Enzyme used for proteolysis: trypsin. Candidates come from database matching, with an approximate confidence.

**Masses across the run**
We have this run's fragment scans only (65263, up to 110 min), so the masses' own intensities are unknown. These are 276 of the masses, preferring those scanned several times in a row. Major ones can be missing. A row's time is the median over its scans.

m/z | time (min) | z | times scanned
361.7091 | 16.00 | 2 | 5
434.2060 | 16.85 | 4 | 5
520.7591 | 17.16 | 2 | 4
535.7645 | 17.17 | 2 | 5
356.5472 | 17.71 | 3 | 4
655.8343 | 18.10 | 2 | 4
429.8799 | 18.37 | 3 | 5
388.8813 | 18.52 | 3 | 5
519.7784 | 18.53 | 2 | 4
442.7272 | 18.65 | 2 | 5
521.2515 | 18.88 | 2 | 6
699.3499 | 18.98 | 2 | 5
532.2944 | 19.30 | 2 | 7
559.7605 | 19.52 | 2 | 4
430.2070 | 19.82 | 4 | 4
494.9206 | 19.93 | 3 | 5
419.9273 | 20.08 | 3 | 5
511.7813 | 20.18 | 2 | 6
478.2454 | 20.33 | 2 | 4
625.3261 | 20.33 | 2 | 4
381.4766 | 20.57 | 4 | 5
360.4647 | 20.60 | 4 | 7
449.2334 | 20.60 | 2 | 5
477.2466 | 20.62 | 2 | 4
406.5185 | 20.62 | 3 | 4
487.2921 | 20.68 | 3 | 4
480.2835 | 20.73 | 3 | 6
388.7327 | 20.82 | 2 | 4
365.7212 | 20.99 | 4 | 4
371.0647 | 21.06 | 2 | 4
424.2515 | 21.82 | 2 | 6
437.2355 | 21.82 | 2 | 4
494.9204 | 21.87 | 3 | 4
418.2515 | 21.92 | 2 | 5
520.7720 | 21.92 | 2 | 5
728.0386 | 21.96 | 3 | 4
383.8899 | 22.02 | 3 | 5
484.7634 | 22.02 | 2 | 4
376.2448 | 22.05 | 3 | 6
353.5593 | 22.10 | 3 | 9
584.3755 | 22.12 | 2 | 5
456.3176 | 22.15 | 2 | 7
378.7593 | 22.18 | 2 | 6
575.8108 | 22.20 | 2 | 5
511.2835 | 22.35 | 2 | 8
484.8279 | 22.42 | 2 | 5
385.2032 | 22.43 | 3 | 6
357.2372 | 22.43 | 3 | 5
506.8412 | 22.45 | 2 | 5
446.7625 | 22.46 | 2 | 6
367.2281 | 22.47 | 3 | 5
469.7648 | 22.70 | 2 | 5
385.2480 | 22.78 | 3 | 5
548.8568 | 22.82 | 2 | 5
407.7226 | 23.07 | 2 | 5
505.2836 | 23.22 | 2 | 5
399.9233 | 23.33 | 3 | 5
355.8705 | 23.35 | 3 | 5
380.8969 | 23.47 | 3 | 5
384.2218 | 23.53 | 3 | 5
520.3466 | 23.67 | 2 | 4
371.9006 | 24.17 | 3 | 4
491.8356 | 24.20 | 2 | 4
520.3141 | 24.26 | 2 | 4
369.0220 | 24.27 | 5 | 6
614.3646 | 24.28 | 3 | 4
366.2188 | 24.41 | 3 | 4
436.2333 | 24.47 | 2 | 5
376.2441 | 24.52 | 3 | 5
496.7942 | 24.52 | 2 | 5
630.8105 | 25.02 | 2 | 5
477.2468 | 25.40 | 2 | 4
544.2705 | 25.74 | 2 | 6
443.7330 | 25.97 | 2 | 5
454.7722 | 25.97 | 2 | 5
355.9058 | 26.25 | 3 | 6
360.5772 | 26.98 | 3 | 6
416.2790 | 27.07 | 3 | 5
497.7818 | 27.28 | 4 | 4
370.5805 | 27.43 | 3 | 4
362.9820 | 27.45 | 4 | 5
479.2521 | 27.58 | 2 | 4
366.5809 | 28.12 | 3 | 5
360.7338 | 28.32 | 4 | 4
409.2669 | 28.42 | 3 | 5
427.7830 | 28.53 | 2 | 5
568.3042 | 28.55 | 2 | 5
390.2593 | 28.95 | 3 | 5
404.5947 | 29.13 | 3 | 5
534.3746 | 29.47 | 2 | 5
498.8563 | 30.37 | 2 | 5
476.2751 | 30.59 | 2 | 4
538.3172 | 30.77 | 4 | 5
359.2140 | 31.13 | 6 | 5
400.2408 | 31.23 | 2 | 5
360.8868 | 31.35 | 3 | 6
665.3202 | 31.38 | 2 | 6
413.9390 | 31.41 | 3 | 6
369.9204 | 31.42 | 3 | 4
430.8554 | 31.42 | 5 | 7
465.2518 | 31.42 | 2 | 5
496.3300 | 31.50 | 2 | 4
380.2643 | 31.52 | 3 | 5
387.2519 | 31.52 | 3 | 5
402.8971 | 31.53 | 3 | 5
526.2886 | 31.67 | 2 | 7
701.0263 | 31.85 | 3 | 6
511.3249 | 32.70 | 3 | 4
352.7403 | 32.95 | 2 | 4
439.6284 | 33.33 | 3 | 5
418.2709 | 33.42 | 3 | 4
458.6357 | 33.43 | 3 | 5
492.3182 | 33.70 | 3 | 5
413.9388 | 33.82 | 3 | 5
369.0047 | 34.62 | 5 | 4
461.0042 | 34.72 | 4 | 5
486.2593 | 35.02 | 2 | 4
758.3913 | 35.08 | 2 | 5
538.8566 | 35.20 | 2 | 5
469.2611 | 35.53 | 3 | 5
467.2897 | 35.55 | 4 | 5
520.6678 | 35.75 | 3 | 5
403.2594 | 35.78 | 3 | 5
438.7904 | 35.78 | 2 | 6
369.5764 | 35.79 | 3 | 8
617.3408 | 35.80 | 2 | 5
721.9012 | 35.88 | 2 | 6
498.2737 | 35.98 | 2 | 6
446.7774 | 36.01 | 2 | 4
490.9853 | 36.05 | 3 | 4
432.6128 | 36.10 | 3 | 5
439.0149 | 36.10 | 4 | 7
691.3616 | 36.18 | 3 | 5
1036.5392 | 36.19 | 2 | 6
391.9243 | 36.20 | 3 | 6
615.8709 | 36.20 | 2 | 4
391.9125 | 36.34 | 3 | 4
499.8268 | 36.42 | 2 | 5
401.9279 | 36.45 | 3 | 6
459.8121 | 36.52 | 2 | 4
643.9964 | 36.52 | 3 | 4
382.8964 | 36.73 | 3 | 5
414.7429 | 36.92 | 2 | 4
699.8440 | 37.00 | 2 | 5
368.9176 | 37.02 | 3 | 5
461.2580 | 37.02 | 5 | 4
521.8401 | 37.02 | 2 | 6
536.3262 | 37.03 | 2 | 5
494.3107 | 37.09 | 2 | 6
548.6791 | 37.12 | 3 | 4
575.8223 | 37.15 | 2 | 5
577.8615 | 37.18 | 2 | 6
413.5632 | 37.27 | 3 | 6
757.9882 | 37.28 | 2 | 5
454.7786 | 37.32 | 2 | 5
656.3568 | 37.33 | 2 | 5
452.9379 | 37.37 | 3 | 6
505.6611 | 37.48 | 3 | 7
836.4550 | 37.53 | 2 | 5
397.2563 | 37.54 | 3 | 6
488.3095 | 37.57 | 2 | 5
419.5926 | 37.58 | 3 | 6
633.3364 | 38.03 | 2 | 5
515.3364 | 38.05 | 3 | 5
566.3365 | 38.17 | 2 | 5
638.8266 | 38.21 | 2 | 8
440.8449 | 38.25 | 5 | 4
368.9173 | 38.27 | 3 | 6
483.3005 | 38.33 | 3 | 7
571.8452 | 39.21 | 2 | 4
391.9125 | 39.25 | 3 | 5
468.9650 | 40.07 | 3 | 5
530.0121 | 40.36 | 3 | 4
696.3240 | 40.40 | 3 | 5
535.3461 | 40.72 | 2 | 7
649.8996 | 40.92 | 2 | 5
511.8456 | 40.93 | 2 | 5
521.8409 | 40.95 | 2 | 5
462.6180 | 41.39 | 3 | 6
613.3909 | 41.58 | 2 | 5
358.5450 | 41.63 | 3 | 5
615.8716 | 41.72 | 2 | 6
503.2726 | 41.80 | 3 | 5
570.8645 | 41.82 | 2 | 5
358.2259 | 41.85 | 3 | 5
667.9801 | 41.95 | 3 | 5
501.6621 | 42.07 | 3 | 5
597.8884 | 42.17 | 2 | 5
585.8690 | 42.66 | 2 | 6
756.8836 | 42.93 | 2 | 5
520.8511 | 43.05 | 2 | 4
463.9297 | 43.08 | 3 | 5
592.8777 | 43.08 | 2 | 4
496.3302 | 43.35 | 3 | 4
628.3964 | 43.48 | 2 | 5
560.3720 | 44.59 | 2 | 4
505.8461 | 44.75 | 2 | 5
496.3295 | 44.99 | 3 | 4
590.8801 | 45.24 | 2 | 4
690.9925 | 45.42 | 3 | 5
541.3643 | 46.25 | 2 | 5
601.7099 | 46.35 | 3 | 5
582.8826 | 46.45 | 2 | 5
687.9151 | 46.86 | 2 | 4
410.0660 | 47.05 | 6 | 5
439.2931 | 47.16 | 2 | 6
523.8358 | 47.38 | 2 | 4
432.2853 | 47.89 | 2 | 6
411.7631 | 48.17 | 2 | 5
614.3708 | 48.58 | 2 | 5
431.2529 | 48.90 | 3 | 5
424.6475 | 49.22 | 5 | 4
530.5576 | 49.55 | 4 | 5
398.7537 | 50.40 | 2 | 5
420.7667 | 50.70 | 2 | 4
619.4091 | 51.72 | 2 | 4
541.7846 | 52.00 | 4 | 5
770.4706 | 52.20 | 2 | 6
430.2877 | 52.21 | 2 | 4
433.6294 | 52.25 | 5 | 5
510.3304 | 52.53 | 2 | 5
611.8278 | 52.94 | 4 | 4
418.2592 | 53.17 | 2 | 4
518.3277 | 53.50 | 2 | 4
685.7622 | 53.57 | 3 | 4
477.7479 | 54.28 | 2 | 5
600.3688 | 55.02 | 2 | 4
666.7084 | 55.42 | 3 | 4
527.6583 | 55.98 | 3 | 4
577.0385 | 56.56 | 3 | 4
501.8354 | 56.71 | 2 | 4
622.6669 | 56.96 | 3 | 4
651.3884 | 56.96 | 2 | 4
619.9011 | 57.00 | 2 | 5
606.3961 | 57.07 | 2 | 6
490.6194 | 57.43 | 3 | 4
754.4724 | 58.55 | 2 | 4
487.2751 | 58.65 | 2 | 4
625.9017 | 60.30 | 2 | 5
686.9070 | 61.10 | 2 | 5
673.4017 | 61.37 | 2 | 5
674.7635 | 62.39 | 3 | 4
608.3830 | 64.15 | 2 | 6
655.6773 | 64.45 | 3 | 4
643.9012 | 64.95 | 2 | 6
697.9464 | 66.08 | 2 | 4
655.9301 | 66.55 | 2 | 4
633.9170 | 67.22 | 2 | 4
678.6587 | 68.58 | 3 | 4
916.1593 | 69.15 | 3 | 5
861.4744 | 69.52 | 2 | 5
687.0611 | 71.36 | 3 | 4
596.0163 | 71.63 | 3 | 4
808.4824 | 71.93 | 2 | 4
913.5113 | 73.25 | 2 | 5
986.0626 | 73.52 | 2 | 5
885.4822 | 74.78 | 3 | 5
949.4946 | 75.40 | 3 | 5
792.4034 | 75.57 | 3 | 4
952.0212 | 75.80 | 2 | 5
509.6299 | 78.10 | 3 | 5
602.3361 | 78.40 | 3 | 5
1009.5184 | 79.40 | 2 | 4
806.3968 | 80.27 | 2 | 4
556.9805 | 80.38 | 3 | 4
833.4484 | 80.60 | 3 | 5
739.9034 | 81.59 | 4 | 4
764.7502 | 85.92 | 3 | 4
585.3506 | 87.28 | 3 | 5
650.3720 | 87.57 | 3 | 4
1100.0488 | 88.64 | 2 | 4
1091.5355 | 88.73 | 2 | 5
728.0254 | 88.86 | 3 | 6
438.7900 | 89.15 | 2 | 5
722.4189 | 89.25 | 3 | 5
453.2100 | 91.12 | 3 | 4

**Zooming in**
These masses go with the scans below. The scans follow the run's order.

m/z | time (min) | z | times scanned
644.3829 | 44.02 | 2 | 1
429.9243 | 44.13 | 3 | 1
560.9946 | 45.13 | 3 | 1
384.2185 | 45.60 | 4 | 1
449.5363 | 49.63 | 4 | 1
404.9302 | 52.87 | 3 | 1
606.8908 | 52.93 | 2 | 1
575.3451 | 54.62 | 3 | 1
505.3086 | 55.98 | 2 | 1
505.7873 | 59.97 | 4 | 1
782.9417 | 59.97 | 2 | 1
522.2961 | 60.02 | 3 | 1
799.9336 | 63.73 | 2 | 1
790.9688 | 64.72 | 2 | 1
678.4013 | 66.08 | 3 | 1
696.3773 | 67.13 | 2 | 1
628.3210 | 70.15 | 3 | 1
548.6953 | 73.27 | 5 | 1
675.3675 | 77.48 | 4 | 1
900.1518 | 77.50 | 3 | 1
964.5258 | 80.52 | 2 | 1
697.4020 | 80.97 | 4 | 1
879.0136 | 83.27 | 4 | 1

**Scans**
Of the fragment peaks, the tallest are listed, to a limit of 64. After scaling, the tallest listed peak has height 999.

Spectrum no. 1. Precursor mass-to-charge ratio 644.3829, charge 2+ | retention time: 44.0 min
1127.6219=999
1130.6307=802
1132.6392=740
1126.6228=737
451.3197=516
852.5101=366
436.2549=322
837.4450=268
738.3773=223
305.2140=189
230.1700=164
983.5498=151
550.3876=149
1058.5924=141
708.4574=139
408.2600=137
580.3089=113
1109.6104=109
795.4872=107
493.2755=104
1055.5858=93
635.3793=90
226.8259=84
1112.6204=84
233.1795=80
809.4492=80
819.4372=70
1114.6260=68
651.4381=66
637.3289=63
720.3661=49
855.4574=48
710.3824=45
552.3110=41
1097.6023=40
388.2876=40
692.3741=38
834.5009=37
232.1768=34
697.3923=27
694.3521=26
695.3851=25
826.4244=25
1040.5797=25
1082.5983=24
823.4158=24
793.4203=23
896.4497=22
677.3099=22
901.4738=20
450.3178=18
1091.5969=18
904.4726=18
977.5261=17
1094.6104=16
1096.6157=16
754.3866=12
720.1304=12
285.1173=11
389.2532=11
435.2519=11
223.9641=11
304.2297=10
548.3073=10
First choice: [+304.2071]-MGSGTVK[+304.2071] (prob. 0.99)
Fragment matches:
mz,ion
451.3197,y1
550.3876,y2
651.4381,y3
708.4574,y4
795.4872,y5
852.5101,y6
436.2549,b1
493.2755,b2
580.3089,b3
637.3289,b4
738.3773,b5
837.4450,b6
834.5009,y6-18
720.3661,b5-18
819.4372,b6-18
408.2600,a1
552.3110,a3
710.3824,a5
809.4492,a6
635.3793,precursor-18^2
305.2140,intact tag

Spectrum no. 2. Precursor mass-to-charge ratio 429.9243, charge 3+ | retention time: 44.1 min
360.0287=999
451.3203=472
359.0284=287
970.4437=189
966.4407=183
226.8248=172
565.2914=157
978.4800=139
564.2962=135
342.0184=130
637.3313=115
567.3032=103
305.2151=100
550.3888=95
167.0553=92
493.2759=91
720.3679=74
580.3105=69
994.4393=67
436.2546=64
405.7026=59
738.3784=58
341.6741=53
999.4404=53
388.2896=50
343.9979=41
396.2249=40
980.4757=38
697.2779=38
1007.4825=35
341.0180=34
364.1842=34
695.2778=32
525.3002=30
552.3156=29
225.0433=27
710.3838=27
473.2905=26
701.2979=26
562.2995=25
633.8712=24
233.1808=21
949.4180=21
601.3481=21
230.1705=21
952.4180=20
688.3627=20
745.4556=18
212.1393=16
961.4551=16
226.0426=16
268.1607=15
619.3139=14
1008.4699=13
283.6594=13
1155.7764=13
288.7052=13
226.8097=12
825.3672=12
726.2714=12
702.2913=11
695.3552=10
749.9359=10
Same neutral mass as scan 1, at another charge and at about the same time. Shared peaks include scan 1's b1, b2, b3, b4, b5, y1 and y2.
First choice: [+304.2071]-MGSGTVK[+304.2071] (prob. 0.99)
Fragment matches:
mz,ion
451.3203,y1
550.3888,y2
436.2546,b1
493.2759,b2
580.3105,b3
637.3313,b4
738.3784,b5
562.2995,b3-18
619.3139,b4-18
720.3679,b5-18
552.3156,a3
710.3838,a5
305.2151,intact tag

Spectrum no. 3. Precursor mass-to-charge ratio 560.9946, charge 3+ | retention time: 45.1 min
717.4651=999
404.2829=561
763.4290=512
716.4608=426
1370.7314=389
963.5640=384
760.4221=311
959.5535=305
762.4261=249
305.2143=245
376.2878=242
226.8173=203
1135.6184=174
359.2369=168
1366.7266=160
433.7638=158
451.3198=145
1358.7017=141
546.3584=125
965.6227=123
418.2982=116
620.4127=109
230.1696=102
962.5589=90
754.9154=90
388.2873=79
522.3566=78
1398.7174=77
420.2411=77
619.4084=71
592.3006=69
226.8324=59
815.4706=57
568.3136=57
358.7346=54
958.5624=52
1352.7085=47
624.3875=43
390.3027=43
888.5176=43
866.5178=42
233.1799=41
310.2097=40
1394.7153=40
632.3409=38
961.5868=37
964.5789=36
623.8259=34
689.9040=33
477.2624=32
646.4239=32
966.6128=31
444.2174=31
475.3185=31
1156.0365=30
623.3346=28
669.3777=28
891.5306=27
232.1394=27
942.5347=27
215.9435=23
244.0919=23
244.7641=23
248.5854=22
First choice: [+304.2071]-IQPGDK[+304.2071]MAGR (prob. 0.90)
Fragment matches:
mz,ion
232.1394,y2
866.5178,y5
433.7638,y5^2
1135.6184,y8
568.3136,y8^2
632.3409,y9^2
418.2982,b1
546.3584,b2
624.3875,b6^2
689.9040,b7^2
623.3346,y9-18^2
623.8259,y9-17^2
390.3027,a1
305.2143,intact tag

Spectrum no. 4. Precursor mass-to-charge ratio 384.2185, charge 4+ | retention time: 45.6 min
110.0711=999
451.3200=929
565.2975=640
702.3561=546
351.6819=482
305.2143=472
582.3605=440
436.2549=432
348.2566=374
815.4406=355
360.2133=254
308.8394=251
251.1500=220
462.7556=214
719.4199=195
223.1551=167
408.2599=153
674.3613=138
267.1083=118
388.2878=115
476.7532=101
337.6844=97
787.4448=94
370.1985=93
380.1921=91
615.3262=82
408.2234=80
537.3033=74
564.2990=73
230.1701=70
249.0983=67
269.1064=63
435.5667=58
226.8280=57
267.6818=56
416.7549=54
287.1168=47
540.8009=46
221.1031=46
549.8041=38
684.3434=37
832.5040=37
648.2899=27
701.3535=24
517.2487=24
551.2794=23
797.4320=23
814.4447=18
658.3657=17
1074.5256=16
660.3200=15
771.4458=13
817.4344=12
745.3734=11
First choice: [+304.2071]-MEHLHMK[+304.2071] (prob. 0.99)
Fragment matches:
mz,ion
451.3200,y1
582.3605,y2
719.4199,y3
360.2133,y3^2
832.5040,y4
416.7549,y4^2
549.8041,y6^2
436.2549,b1
565.2975,b2
702.3561,b3
351.6819,b3^2
815.4406,b4
408.2234,b4^2
476.7532,b5^2
540.8009,y6-18^2
684.3434,b3-18
797.4320,b4-18
408.2599,a1
537.3033,a2
674.3613,a3
787.4448,a4
223.1551,internal HL-28
249.0983,internal EH-18
251.1500,internal HL
267.1083,internal EH
269.1064,internal HM
380.1921,internal EHL
517.2487,internal EHLH
110.0711,immonium H
305.2143,intact tag

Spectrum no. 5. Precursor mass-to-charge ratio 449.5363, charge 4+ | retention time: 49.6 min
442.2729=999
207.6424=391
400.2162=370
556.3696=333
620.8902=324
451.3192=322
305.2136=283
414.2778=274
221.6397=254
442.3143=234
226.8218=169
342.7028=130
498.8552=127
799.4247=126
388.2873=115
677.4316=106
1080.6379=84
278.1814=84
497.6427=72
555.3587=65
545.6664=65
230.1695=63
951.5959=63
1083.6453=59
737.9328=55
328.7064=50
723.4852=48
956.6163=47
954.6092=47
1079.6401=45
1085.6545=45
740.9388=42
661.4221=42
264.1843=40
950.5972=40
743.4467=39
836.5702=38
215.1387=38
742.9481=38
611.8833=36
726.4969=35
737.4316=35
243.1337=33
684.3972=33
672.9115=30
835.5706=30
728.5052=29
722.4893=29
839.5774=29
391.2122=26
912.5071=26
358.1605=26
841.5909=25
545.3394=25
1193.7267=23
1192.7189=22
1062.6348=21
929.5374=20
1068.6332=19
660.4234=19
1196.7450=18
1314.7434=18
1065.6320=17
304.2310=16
First choice: [+304.2071]-HLEDLK[+304.2071]K[+304.2071] (prob. 0.99)
Fragment matches:
mz,ion
451.3192,y1
442.3143,y2^2
498.8552,y3^2
556.3696,y4^2
620.8902,y5^2
677.4316,y6^2
442.2729,b1
221.6397,b1^2
555.3587,b2
278.1814,b2^2
684.3972,b3
342.7028,b3^2
799.4247,b4
400.2162,b4^2
912.5071,b5
672.9115,b6^2
611.8833,y5-18^2
391.2122,b4-18^2
414.2778,a1
215.1387,internal LE-28
243.1337,internal LE
358.1605,internal LED
661.4221,internal DLK[+304.2071]
305.2136,intact tag

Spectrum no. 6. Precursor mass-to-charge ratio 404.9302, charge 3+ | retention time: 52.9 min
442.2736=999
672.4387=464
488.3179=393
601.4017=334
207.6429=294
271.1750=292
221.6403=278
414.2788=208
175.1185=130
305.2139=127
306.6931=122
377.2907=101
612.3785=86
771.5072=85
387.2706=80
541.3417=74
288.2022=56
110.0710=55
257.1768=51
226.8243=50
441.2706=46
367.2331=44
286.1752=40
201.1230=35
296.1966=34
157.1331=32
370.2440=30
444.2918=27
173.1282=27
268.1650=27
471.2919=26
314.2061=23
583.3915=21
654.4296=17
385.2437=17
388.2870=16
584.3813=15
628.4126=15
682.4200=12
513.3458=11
First choice: [+304.2071]-HVAITVLR (prob. 0.80); [+304.2071]-HVALTVLR (prob. 0.15)
I/L variants: identical fragment masses.
Fragment matches (top candidate):
mz,ion
175.1185,y1
288.2022,y2
387.2706,y3
488.3179,y4
601.4017,y5
672.4387,y6
771.5072,y7
442.2736,b1
221.6403,b1^2
541.3417,b2
271.1750,b2^2
612.3785,b3
306.6931,b3^2
370.2440,y3-17
471.2919,y4-17
583.3915,y5-18
654.4296,y6-18
414.2788,a1
513.3458,a2
584.3813,a3
173.1282,internal TV-28
201.1230,internal TV
268.1650,internal AIT-18
286.1752,internal AIT
296.1966,internal ITV-18
314.2061,internal ITV
385.2437,internal VAIT
110.0710,immonium H
305.2139,intact tag

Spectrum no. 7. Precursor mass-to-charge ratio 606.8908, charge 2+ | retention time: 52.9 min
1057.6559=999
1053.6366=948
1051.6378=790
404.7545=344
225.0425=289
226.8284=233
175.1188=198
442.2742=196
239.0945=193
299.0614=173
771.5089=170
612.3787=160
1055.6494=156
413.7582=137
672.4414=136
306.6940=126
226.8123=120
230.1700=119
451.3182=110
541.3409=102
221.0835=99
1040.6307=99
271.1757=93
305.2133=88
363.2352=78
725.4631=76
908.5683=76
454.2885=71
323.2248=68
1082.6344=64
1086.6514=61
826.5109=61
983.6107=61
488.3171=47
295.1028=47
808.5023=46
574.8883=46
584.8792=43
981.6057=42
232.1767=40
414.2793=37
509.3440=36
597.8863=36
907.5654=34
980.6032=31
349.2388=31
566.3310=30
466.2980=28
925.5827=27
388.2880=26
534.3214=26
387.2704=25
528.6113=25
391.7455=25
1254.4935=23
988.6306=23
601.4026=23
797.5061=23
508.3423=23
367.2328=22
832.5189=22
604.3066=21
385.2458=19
First choice: [+304.2071]-HVAITVLR (prob. 0.80); [+304.2071]-HVALTVLR (prob. 0.15)
I/L variants: identical fragment masses.
Fragment matches (top candidate):
mz,ion
175.1188,y1
387.2704,y3
488.3171,y4
601.4026,y5
672.4414,y6
771.5089,y7
442.2742,b1
541.3409,b2
612.3787,b3
725.4631,b4
363.2352,b4^2
826.5109,b5
413.7582,b5^2
925.5827,b6
271.1757,y2-17
808.5023,b5-18
404.7545,b5-18^2
907.5654,b6-18
454.2885,b6-18^2
414.2793,a1
597.8863,precursor-18^2
385.2458,internal VAIT
305.2133,intact tag

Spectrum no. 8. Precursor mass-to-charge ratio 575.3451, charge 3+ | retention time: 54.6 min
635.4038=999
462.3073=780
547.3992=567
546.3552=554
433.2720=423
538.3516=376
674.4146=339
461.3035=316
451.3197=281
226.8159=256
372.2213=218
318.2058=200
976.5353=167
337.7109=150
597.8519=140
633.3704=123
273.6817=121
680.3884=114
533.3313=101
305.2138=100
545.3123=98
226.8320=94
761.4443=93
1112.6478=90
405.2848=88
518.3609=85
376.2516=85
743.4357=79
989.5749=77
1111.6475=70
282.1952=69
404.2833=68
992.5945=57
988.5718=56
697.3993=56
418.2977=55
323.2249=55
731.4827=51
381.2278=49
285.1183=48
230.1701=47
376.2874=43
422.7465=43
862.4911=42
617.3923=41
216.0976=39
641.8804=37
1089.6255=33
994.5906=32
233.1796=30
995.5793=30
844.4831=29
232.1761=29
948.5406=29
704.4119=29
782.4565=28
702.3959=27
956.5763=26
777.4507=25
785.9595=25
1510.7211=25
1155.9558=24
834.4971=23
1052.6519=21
First choice: [+304.2071]-AGLQSTNLPSK[+304.2071] (prob. 0.99)
Fragment matches:
mz,ion
451.3197,y1
538.3516,y2
635.4038,y3
318.2058,y3^2
376.2516,b1
433.2720,b2
546.3552,b3
674.4146,b4
761.4443,b5
862.4911,b6
976.5353,b7
1089.6255,b8
617.3923,y3-18
743.4357,b5-18
844.4831,b6-18
518.3609,a3
834.4971,a6
948.5406,a7
216.0976,internal QS
305.2138,intact tag

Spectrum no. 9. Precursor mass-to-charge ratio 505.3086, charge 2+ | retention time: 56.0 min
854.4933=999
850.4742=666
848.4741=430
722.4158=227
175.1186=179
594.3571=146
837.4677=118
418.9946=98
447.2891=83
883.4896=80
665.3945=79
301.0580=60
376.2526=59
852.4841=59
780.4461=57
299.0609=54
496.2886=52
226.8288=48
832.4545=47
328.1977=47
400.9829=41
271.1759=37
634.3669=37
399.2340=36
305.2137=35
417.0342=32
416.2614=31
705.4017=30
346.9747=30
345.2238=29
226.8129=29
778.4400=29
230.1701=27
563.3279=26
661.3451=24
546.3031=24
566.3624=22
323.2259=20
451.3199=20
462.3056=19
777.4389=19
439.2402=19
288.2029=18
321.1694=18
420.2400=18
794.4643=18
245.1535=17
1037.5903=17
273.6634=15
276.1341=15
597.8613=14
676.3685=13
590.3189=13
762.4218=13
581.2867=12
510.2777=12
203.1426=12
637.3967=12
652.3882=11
First choice: [+304.2071]-AAFAGLR (prob. 0.99)
Fragment matches:
mz,ion
175.1186,y1
288.2029,y2
345.2238,y3
416.2614,y4
563.3279,y5
634.3669,y6
376.2526,b1
447.2891,b2
594.3571,b3
665.3945,b4
722.4158,b5
271.1759,y2-17
328.1977,y3-17
399.2340,y4-17
546.3031,y5-17
566.3624,a3
637.3967,a4
276.1341,internal FAG
305.2137,intact tag

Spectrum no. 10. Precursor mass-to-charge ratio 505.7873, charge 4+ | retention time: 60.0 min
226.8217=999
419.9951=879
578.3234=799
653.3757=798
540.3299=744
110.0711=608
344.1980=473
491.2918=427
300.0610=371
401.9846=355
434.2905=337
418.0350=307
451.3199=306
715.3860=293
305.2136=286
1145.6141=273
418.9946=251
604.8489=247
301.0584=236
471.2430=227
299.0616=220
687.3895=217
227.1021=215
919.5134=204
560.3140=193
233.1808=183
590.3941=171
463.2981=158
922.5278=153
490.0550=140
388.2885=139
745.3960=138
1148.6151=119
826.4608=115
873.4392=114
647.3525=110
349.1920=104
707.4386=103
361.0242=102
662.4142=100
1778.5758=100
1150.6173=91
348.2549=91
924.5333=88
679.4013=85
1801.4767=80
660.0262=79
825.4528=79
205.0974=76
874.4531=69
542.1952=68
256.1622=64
First choice: [+304.2071]-WSHPEPDFIRK[+304.2071] (prob. 0.99)
Fragment matches:
mz,ion
451.3199,y1
434.2905,y4^2
540.3299,y6^2
604.8489,y7^2
653.3757,y8^2
491.2918,b1
578.3234,b2
715.3860,b3
471.2430,b5^2
590.3941,y2-17
560.3140,b2-18
349.1920,b3-18^2
463.2981,a1
687.3895,a3
227.1021,internal PE
110.0711,immonium H
305.2136,intact tag

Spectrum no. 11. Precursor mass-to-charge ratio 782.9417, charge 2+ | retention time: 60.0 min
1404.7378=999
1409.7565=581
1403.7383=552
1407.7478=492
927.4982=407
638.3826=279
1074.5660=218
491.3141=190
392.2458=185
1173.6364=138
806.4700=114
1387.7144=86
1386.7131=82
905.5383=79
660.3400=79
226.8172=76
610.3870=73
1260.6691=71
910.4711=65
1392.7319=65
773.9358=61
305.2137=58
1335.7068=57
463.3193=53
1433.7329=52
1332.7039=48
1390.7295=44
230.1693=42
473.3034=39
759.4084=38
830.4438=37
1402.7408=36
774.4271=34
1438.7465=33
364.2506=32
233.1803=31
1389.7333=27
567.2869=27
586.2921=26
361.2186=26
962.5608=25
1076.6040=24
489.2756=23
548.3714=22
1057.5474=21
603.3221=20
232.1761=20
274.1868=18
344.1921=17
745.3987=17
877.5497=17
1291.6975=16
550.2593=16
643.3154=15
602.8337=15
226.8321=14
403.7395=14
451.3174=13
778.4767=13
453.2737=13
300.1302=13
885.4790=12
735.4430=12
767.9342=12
First choice: [+304.2071]-SVFPAVGNQSVR (prob. 0.99)
Fragment matches:
mz,ion
274.1868,y2
361.2186,y3
489.2756,y4
603.3221,y5
660.3400,y6
759.4084,y7
830.4438,y8
927.4982,y9
1074.5660,y10
1173.6364,y11
392.2458,b1
491.3141,b2
638.3826,b3
806.4700,b5
905.5383,b6
962.5608,b7
1076.6040,b8
1291.6975,b10
344.1921,y3-17
586.2921,y5-17
643.3154,y6-17
910.4711,y9-17
1057.5474,y10-17
473.3034,b2-18
364.2506,a1
463.3193,a2
610.3870,a3
778.4767,a5
877.5497,a6
773.9358,precursor-18^2
774.4271,precursor-17^2
300.1302,internal GNQ
567.2869,internal PAVGNQ
305.2137,intact tag

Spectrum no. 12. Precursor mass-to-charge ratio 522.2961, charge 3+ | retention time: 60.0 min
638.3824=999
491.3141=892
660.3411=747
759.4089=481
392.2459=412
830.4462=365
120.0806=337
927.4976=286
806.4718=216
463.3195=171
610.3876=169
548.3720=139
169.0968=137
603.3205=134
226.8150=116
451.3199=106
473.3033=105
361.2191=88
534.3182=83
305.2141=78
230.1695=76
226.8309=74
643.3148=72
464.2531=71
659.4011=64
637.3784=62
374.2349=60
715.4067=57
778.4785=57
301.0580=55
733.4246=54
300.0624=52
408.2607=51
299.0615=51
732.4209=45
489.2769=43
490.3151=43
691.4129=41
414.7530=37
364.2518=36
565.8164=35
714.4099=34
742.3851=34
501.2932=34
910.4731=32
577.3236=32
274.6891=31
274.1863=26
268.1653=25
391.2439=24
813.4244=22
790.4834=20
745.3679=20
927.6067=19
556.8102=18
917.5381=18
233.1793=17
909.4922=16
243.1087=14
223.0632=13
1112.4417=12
Same neutral mass as scan 11, at another charge and at about the same time. Recurring here: scan 11's y2, y3, y4, y5, y6, y7, y8 and y9.
First choice: [+304.2071]-SVFPAVGNQSVR (prob. 0.99)
Fragment matches:
mz,ion
274.1863,y2
361.2191,y3
489.2769,y4
603.3205,y5
660.3411,y6
759.4089,y7
830.4462,y8
927.4976,y9
464.2531,y9^2
392.2459,b1
491.3141,b2
638.3824,b3
806.4718,b5
643.3148,y6-17
742.3851,y7-17
813.4244,y8-17
909.4922,y9-18
910.4731,y9-17
473.3033,b2-18
364.2518,a1
463.3195,a2
610.3876,a3
778.4785,a5
169.0968,internal PA
243.1087,internal NQ
268.1653,internal PAV
120.0806,immonium F
305.2141,intact tag

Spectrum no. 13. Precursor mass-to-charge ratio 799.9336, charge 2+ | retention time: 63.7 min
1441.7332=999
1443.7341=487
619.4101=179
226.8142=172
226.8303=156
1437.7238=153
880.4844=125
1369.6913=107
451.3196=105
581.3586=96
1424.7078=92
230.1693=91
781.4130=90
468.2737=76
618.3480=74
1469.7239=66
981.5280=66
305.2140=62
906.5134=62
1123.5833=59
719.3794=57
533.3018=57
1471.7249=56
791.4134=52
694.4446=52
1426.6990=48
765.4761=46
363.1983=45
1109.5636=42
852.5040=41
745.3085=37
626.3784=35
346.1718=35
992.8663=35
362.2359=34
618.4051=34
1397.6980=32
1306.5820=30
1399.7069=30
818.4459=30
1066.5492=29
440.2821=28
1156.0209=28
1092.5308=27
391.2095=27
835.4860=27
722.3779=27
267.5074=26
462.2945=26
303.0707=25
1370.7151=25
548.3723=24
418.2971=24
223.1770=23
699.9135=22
First choice: [+304.2071]-GQQYVWGITSR (prob. 0.99)
Fragment matches:
mz,ion
363.1983,y3
533.3018,y5
719.3794,y6
818.4459,y7
981.5280,y8
1109.5636,y9
362.2359,b1
618.3480,b3
781.4130,b4
880.4844,b5
1066.5492,b6
1123.5833,b7
346.1718,y3-17
1092.5308,y9-17
462.2945,a2
791.4134,precursor-17^2
305.2140,intact tag

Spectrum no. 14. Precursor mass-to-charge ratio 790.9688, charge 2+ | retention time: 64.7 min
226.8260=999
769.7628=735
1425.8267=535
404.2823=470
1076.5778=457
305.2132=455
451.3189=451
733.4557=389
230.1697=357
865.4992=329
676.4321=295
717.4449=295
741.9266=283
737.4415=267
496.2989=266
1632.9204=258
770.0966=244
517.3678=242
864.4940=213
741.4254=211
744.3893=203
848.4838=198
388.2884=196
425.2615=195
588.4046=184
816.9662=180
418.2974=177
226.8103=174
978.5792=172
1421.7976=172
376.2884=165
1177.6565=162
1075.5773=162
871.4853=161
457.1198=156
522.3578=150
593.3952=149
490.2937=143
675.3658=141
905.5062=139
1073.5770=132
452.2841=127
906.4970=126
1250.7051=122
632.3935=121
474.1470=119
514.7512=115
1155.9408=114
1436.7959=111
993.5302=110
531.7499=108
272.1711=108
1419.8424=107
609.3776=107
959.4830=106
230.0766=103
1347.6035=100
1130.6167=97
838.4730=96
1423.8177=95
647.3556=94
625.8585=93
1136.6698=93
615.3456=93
First choice: [+304.2071]-VLAEMGPQK[+304.2071] (prob. 0.99)
Fragment matches:
mz,ion
451.3189,y1
676.4321,y3
733.4557,y4
864.4940,y5
993.5302,y6
1177.6565,y8
404.2823,b1
517.3678,b2
588.4046,b3
717.4449,b4
848.4838,b5
905.5062,b6
1130.6167,b8
376.2884,a1
305.2132,intact tag

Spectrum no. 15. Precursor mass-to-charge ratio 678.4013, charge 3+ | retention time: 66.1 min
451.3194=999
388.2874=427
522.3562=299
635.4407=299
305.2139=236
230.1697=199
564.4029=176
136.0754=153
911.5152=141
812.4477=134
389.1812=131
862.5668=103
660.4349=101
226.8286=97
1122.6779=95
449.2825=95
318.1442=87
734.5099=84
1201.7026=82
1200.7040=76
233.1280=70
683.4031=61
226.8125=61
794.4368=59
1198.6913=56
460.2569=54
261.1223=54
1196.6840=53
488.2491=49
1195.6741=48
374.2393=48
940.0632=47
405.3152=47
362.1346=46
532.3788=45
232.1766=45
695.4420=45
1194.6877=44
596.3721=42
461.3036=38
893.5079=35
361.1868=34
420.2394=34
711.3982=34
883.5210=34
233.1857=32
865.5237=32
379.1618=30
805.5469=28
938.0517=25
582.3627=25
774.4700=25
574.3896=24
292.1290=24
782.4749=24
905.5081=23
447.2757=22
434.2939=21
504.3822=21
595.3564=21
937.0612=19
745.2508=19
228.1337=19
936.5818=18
First choice: ESYK[+304.2071]VPYGAVLAK[+304.2071] (prob. 0.99)
Fragment matches:
mz,ion
451.3194,y1
522.3562,y2
635.4407,y3
734.5099,y4
805.5469,y5
862.5668,y6
1122.6779,y8
812.4477,b4
911.5152,b5
434.2939,y1-17
362.1346,b3-18
794.4368,b4-18
893.5079,b5-18
883.5210,a5
228.1337,internal GAV
233.1280,internal PY-28
261.1223,internal PY
292.1290,internal YGA
318.1442,internal PYG
389.1812,internal PYGA
488.2491,internal PYGAV
504.3822,internal K[+304.2071]V-28
532.3788,internal K[+304.2071]V
596.3721,internal YK[+304.2071]
683.4031,internal SYK[+304.2071]
695.4420,internal YK[+304.2071]V
782.4749,internal SYK[+304.2071]V
136.0754,immonium Y
305.2139,intact tag

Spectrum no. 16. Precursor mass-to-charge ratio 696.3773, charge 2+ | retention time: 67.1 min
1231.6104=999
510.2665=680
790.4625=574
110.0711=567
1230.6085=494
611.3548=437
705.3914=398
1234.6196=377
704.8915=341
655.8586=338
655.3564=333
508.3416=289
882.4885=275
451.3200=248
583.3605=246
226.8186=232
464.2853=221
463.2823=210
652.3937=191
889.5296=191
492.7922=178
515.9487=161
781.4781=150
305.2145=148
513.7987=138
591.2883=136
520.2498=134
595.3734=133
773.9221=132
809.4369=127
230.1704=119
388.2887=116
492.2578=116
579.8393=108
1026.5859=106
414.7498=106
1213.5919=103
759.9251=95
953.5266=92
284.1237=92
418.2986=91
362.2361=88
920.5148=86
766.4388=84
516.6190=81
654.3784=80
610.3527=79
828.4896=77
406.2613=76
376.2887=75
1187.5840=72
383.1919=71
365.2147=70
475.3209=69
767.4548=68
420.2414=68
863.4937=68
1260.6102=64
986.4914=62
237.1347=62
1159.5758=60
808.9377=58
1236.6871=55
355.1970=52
First choice: [+304.2071]-TTFLDAYTR (prob. 0.65); anything else (prob. 0.35)
Fragment matches:
mz,ion
510.2665,y4
986.4914,y8
406.2613,b1
654.3784,b3
767.4548,b4
882.4885,b5
953.5266,b6
492.2578,y4-18
305.2145,intact tag

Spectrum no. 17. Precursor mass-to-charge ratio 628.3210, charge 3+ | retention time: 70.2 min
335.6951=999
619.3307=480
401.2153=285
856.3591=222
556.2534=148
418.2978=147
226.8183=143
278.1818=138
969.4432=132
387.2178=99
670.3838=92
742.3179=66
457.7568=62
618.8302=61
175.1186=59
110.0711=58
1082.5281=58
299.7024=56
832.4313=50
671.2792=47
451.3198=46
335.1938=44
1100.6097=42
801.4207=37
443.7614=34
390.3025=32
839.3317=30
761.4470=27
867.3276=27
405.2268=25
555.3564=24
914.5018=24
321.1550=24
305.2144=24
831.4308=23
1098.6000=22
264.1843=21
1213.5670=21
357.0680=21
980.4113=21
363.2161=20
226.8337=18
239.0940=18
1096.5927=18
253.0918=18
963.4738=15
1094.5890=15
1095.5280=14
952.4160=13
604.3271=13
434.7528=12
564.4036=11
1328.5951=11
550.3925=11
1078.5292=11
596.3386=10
First choice: [+304.2071]-IHDMLINADSMYR (prob. 0.99)
Fragment matches:
mz,ion
175.1186,y1
556.2534,y4
671.2792,y5
742.3179,y6
856.3591,y7
969.4432,y8
1082.5281,y9
1213.5670,y10
1328.5951,y11
418.2978,b1
555.3564,b2
278.1818,b2^2
670.3838,b3
335.6951,b3^2
801.4207,b4
401.2153,b4^2
914.5018,b5
457.7568,b5^2
321.1550,y2-17
839.3317,y7-17
952.4160,y8-17
390.3025,a1
253.0918,internal HD
110.0711,immonium H
305.2144,intact tag

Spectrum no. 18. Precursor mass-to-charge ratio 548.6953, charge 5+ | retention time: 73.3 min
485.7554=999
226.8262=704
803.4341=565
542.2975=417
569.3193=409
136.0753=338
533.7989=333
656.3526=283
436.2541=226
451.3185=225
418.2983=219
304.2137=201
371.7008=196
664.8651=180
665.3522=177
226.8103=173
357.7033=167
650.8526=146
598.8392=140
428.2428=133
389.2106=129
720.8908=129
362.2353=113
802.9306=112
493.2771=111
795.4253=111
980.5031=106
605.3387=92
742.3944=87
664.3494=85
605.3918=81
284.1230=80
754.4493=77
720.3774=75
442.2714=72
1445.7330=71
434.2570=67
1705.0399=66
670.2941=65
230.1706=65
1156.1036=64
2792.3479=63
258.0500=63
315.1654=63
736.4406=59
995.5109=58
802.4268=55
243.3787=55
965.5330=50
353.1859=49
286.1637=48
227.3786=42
First choice: [+304.2071]-HYHLDLLDQYAGTWDK[+304.2071]R (prob. 0.99)
Fragment matches:
mz,ion
304.2137,y2^2
533.7989,y6^2
569.3193,y7^2
650.8526,y8^2
442.2714,b1
605.3387,b2
742.3944,b3
371.7008,b3^2
428.2428,b4^2
485.7554,b5^2
542.2975,b6^2
598.8392,b7^2
656.3526,b8^2
720.3774,b9^2
136.0753,immonium Y

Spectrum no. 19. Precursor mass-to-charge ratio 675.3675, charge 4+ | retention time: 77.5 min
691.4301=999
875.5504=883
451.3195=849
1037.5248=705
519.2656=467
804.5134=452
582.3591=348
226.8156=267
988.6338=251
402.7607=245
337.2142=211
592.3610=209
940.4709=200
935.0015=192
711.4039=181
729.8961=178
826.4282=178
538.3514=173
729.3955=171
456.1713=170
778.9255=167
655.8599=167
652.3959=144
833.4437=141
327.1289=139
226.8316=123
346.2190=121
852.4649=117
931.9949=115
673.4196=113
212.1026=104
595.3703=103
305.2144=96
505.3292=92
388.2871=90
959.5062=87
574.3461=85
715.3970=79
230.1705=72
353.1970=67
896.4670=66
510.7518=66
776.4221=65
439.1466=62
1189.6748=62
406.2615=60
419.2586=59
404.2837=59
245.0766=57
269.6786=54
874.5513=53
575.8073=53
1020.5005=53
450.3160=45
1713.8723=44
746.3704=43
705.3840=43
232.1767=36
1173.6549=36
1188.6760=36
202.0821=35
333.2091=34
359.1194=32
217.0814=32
First choice: [+304.2071]-NTQGAGIGLGHFVFVDEGGSK[+304.2071] (prob. 0.99)
Fragment matches:
mz,ion
451.3195,y1
538.3514,y2
269.6786,y2^2
595.3703,y3
652.3959,y4
896.4670,y6
419.2586,b1
705.3840,b4
776.4221,b5
833.4437,b6
1173.6549,b10
655.8599,b11^2
729.3955,b12^2
778.9255,b13^2
852.4649,b14^2
959.5062,b16^2
202.0821,internal GGS
359.1194,internal DEGG
305.2144,intact tag
729.8961,b12^2 iso1
Likely co-fragmented peptide: [+304.2071]-TVSVLALPNDEMK[+304.2071]/3 at m/z 675.72, with b2 505.3292, y2 582.3591, b3 592.3610, b4 691.4301, y3 711.4039, b5 804.5134, y4 826.4282, b6 875.5504, y5 940.4709, b7 988.6338, y6 1037.5248

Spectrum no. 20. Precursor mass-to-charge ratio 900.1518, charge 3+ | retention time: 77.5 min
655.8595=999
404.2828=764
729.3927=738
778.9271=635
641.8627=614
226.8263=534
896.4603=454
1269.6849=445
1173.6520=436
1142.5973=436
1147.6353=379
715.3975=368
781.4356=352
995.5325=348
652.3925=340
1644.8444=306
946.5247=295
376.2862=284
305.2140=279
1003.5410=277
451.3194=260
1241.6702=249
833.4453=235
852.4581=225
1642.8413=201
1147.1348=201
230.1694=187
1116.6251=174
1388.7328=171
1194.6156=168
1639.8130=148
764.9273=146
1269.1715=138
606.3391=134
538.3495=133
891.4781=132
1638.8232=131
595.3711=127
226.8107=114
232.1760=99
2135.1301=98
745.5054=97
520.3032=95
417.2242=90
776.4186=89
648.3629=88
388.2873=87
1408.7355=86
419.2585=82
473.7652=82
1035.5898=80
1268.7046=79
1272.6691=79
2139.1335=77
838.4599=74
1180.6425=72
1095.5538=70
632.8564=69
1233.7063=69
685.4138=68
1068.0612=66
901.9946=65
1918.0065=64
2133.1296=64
Same neutral mass as scan 19, in a different charge state and at about the same time. Recurring here: that scan's b12^2, b13^2, b14^2, y1, y2, y3, y4 and y6.
First choice: [+304.2071]-NTQGAGIGLGHFVFVDEGGSK[+304.2071] (prob. 0.99)
Fragment matches:
mz,ion
451.3194,y1
538.3495,y2
595.3711,y3
652.3925,y4
781.4356,y5
896.4603,y6
995.5325,y7
1142.5973,y8
1241.6702,y9
1388.7328,y10
419.2585,b1
520.3032,b2
648.3629,b3
776.4186,b5
833.4453,b6
946.5247,b7
1003.5410,b8
1116.6251,b9
1173.6520,b10
655.8595,b11^2
729.3927,b12^2
778.9271,b13^2
852.4581,b14^2
901.9946,b15^2
1918.0065,b16
305.2140,intact tag

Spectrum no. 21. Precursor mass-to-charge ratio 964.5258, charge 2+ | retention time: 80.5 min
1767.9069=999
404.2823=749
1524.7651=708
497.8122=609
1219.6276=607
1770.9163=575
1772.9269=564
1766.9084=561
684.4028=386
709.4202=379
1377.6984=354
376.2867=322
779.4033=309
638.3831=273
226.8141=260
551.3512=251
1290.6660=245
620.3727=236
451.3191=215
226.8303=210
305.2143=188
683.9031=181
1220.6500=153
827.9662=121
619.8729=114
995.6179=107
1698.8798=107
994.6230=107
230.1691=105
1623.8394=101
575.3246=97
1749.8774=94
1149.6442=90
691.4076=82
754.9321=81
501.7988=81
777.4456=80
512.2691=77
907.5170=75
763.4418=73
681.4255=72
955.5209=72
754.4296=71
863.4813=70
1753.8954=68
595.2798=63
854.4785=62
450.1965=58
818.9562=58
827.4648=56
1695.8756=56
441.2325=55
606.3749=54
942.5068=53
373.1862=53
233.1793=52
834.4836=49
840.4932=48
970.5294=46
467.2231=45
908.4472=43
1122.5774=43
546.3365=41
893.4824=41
First choice: [+304.2071]-VFSAPTLEAIQYER (prob. 0.99)
Fragment matches:
mz,ion
467.2231,y3
595.2798,y4
779.4033,y6
908.4472,y7
1122.5774,y9
1219.6276,y10
1290.6660,y11
1377.6984,y12
1524.7651,y13
404.2823,b1
551.3512,b2
638.3831,b3
709.4202,b4
907.5170,b6
1149.6442,b8
450.1965,y3-17
620.3727,b3-18
691.4076,b4-18
376.2867,a1
681.4255,a4
955.5209,precursor-18^2
441.2325,internal PTLE
512.2691,internal PTLEA
305.2143,intact tag

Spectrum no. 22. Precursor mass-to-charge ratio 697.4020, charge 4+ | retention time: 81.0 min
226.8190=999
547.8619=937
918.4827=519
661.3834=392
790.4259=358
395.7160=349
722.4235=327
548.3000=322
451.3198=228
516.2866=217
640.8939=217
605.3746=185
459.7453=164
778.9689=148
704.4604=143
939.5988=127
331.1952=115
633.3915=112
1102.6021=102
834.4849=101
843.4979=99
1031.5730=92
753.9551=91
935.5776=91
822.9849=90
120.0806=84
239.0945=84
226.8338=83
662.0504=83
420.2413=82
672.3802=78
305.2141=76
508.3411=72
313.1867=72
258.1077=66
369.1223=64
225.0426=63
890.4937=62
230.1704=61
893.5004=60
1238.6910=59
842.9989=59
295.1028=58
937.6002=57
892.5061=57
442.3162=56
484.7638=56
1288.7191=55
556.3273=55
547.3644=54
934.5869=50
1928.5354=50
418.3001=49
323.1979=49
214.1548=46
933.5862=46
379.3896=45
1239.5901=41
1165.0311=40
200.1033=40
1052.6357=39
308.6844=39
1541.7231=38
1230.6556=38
First choice: [+304.2071]-DQLEQLAQLYADPNK[+304.2071]K[+304.2071] (prob. 0.99)
Fragment matches:
mz,ion
451.3198,y1
442.3162,y2^2
547.8619,y4^2
605.3746,y5^2
640.8939,y6^2
722.4235,y7^2
778.9689,y8^2
842.9989,y9^2
420.2413,b1
548.3000,b2
661.3834,b3
790.4259,b4
918.4827,b5
1031.5730,b6
1102.6021,b7
1230.6556,b8
834.4849,y9-17^2
633.3915,a3
890.4937,a5
200.1033,internal AQ
258.1077,internal EQ
313.1867,internal QLA
305.2141,intact tag
843.4979,y9^2 iso1

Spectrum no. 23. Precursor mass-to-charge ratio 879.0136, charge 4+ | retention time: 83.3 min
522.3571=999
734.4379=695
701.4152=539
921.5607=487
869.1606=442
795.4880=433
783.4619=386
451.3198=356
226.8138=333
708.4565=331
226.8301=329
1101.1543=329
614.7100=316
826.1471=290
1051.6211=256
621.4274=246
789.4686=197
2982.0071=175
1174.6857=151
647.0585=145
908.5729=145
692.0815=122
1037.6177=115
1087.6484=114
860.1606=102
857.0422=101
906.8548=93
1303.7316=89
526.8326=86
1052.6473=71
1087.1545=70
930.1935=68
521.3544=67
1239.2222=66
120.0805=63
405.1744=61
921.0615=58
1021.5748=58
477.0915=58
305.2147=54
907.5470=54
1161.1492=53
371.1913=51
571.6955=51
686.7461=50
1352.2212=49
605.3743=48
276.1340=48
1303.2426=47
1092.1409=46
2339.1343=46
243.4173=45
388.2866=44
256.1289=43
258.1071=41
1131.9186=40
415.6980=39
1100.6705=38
First choice: [+304.2071]-K[+304.2071]LSDK[+304.2071]VEEPYVFQELSSVAK[+304.2071] (prob. 0.99)
Fragment matches:
mz,ion
451.3198,y1
522.3571,y2
621.4274,y3
708.4565,y4
795.4880,y5
908.5729,y6
1037.6177,y7
526.8326,b4^2
857.0422,b7^2
571.6955,b7^3
921.5607,b8^2
614.7100,b8^3
647.0585,b9^3
1051.6211,b10^2
701.4152,b10^3
1101.1543,b11^2
734.4379,b11^3
1174.6857,b12^2
783.4619,b12^3
826.1471,b13^3
1303.2426,b14^2
869.1606,b14^3
906.8548,b15^3
1021.5748,b19^3
1092.1409,b11-18^2
258.1071,internal QE
276.1340,internal FQ
371.1913,internal QEL
405.1744,internal FQE
120.0805,immonium F
305.2147,intact tag

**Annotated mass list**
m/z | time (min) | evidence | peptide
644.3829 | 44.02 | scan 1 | [+304.2071]-MGSGTVK[+304.2071]
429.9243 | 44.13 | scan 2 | [+304.2071]-MGSGTVK[+304.2071]
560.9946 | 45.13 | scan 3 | [+304.2071]-IQPGDK[+304.2071]MAGR
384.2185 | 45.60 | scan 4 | [+304.2071]-MEHLHMK[+304.2071]
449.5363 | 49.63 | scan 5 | [+304.2071]-HLEDLK[+304.2071]K[+304.2071]
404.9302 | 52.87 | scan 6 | [+304.2071]-HVAITVLR (I or L uncertain)
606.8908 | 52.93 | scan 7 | [+304.2071]-HVAITVLR (I or L uncertain)
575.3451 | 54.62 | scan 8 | [+304.2071]-AGLQSTNLPSK[+304.2071]
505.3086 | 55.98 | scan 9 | [+304.2071]-AAFAGLR
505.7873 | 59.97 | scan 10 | [+304.2071]-WSHPEPDFIRK[+304.2071]
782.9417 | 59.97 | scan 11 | [+304.2071]-SVFPAVGNQSVR
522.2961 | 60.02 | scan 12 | [+304.2071]-SVFPAVGNQSVR
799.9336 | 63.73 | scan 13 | [+304.2071]-GQQYVWGITSR
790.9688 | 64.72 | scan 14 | [+304.2071]-VLAEMGPQK[+304.2071]
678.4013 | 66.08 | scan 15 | ESYK[+304.2071]VPYGAVLAK[+304.2071]
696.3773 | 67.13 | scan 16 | [+304.2071]-TTFLDAYTR (uncertain)
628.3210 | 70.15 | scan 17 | [+304.2071]-IHDMLINADSMYR
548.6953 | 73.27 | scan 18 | [+304.2071]-HYHLDLLDQYAGTWDK[+304.2071]R
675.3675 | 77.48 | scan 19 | [+304.2071]-NTQGAGIGLGHFVFVDEGGSK[+304.2071]
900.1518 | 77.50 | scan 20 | [+304.2071]-NTQGAGIGLGHFVFVDEGGSK[+304.2071]
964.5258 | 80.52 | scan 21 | [+304.2071]-VFSAPTLEAIQYER
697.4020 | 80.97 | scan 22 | [+304.2071]-DQLEQLAQLYADPNK[+304.2071]K[+304.2071]
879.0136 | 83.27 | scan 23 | [+304.2071]-K[+304.2071]LSDK[+304.2071]VEEPYVFQELSSVAK[+304.2071]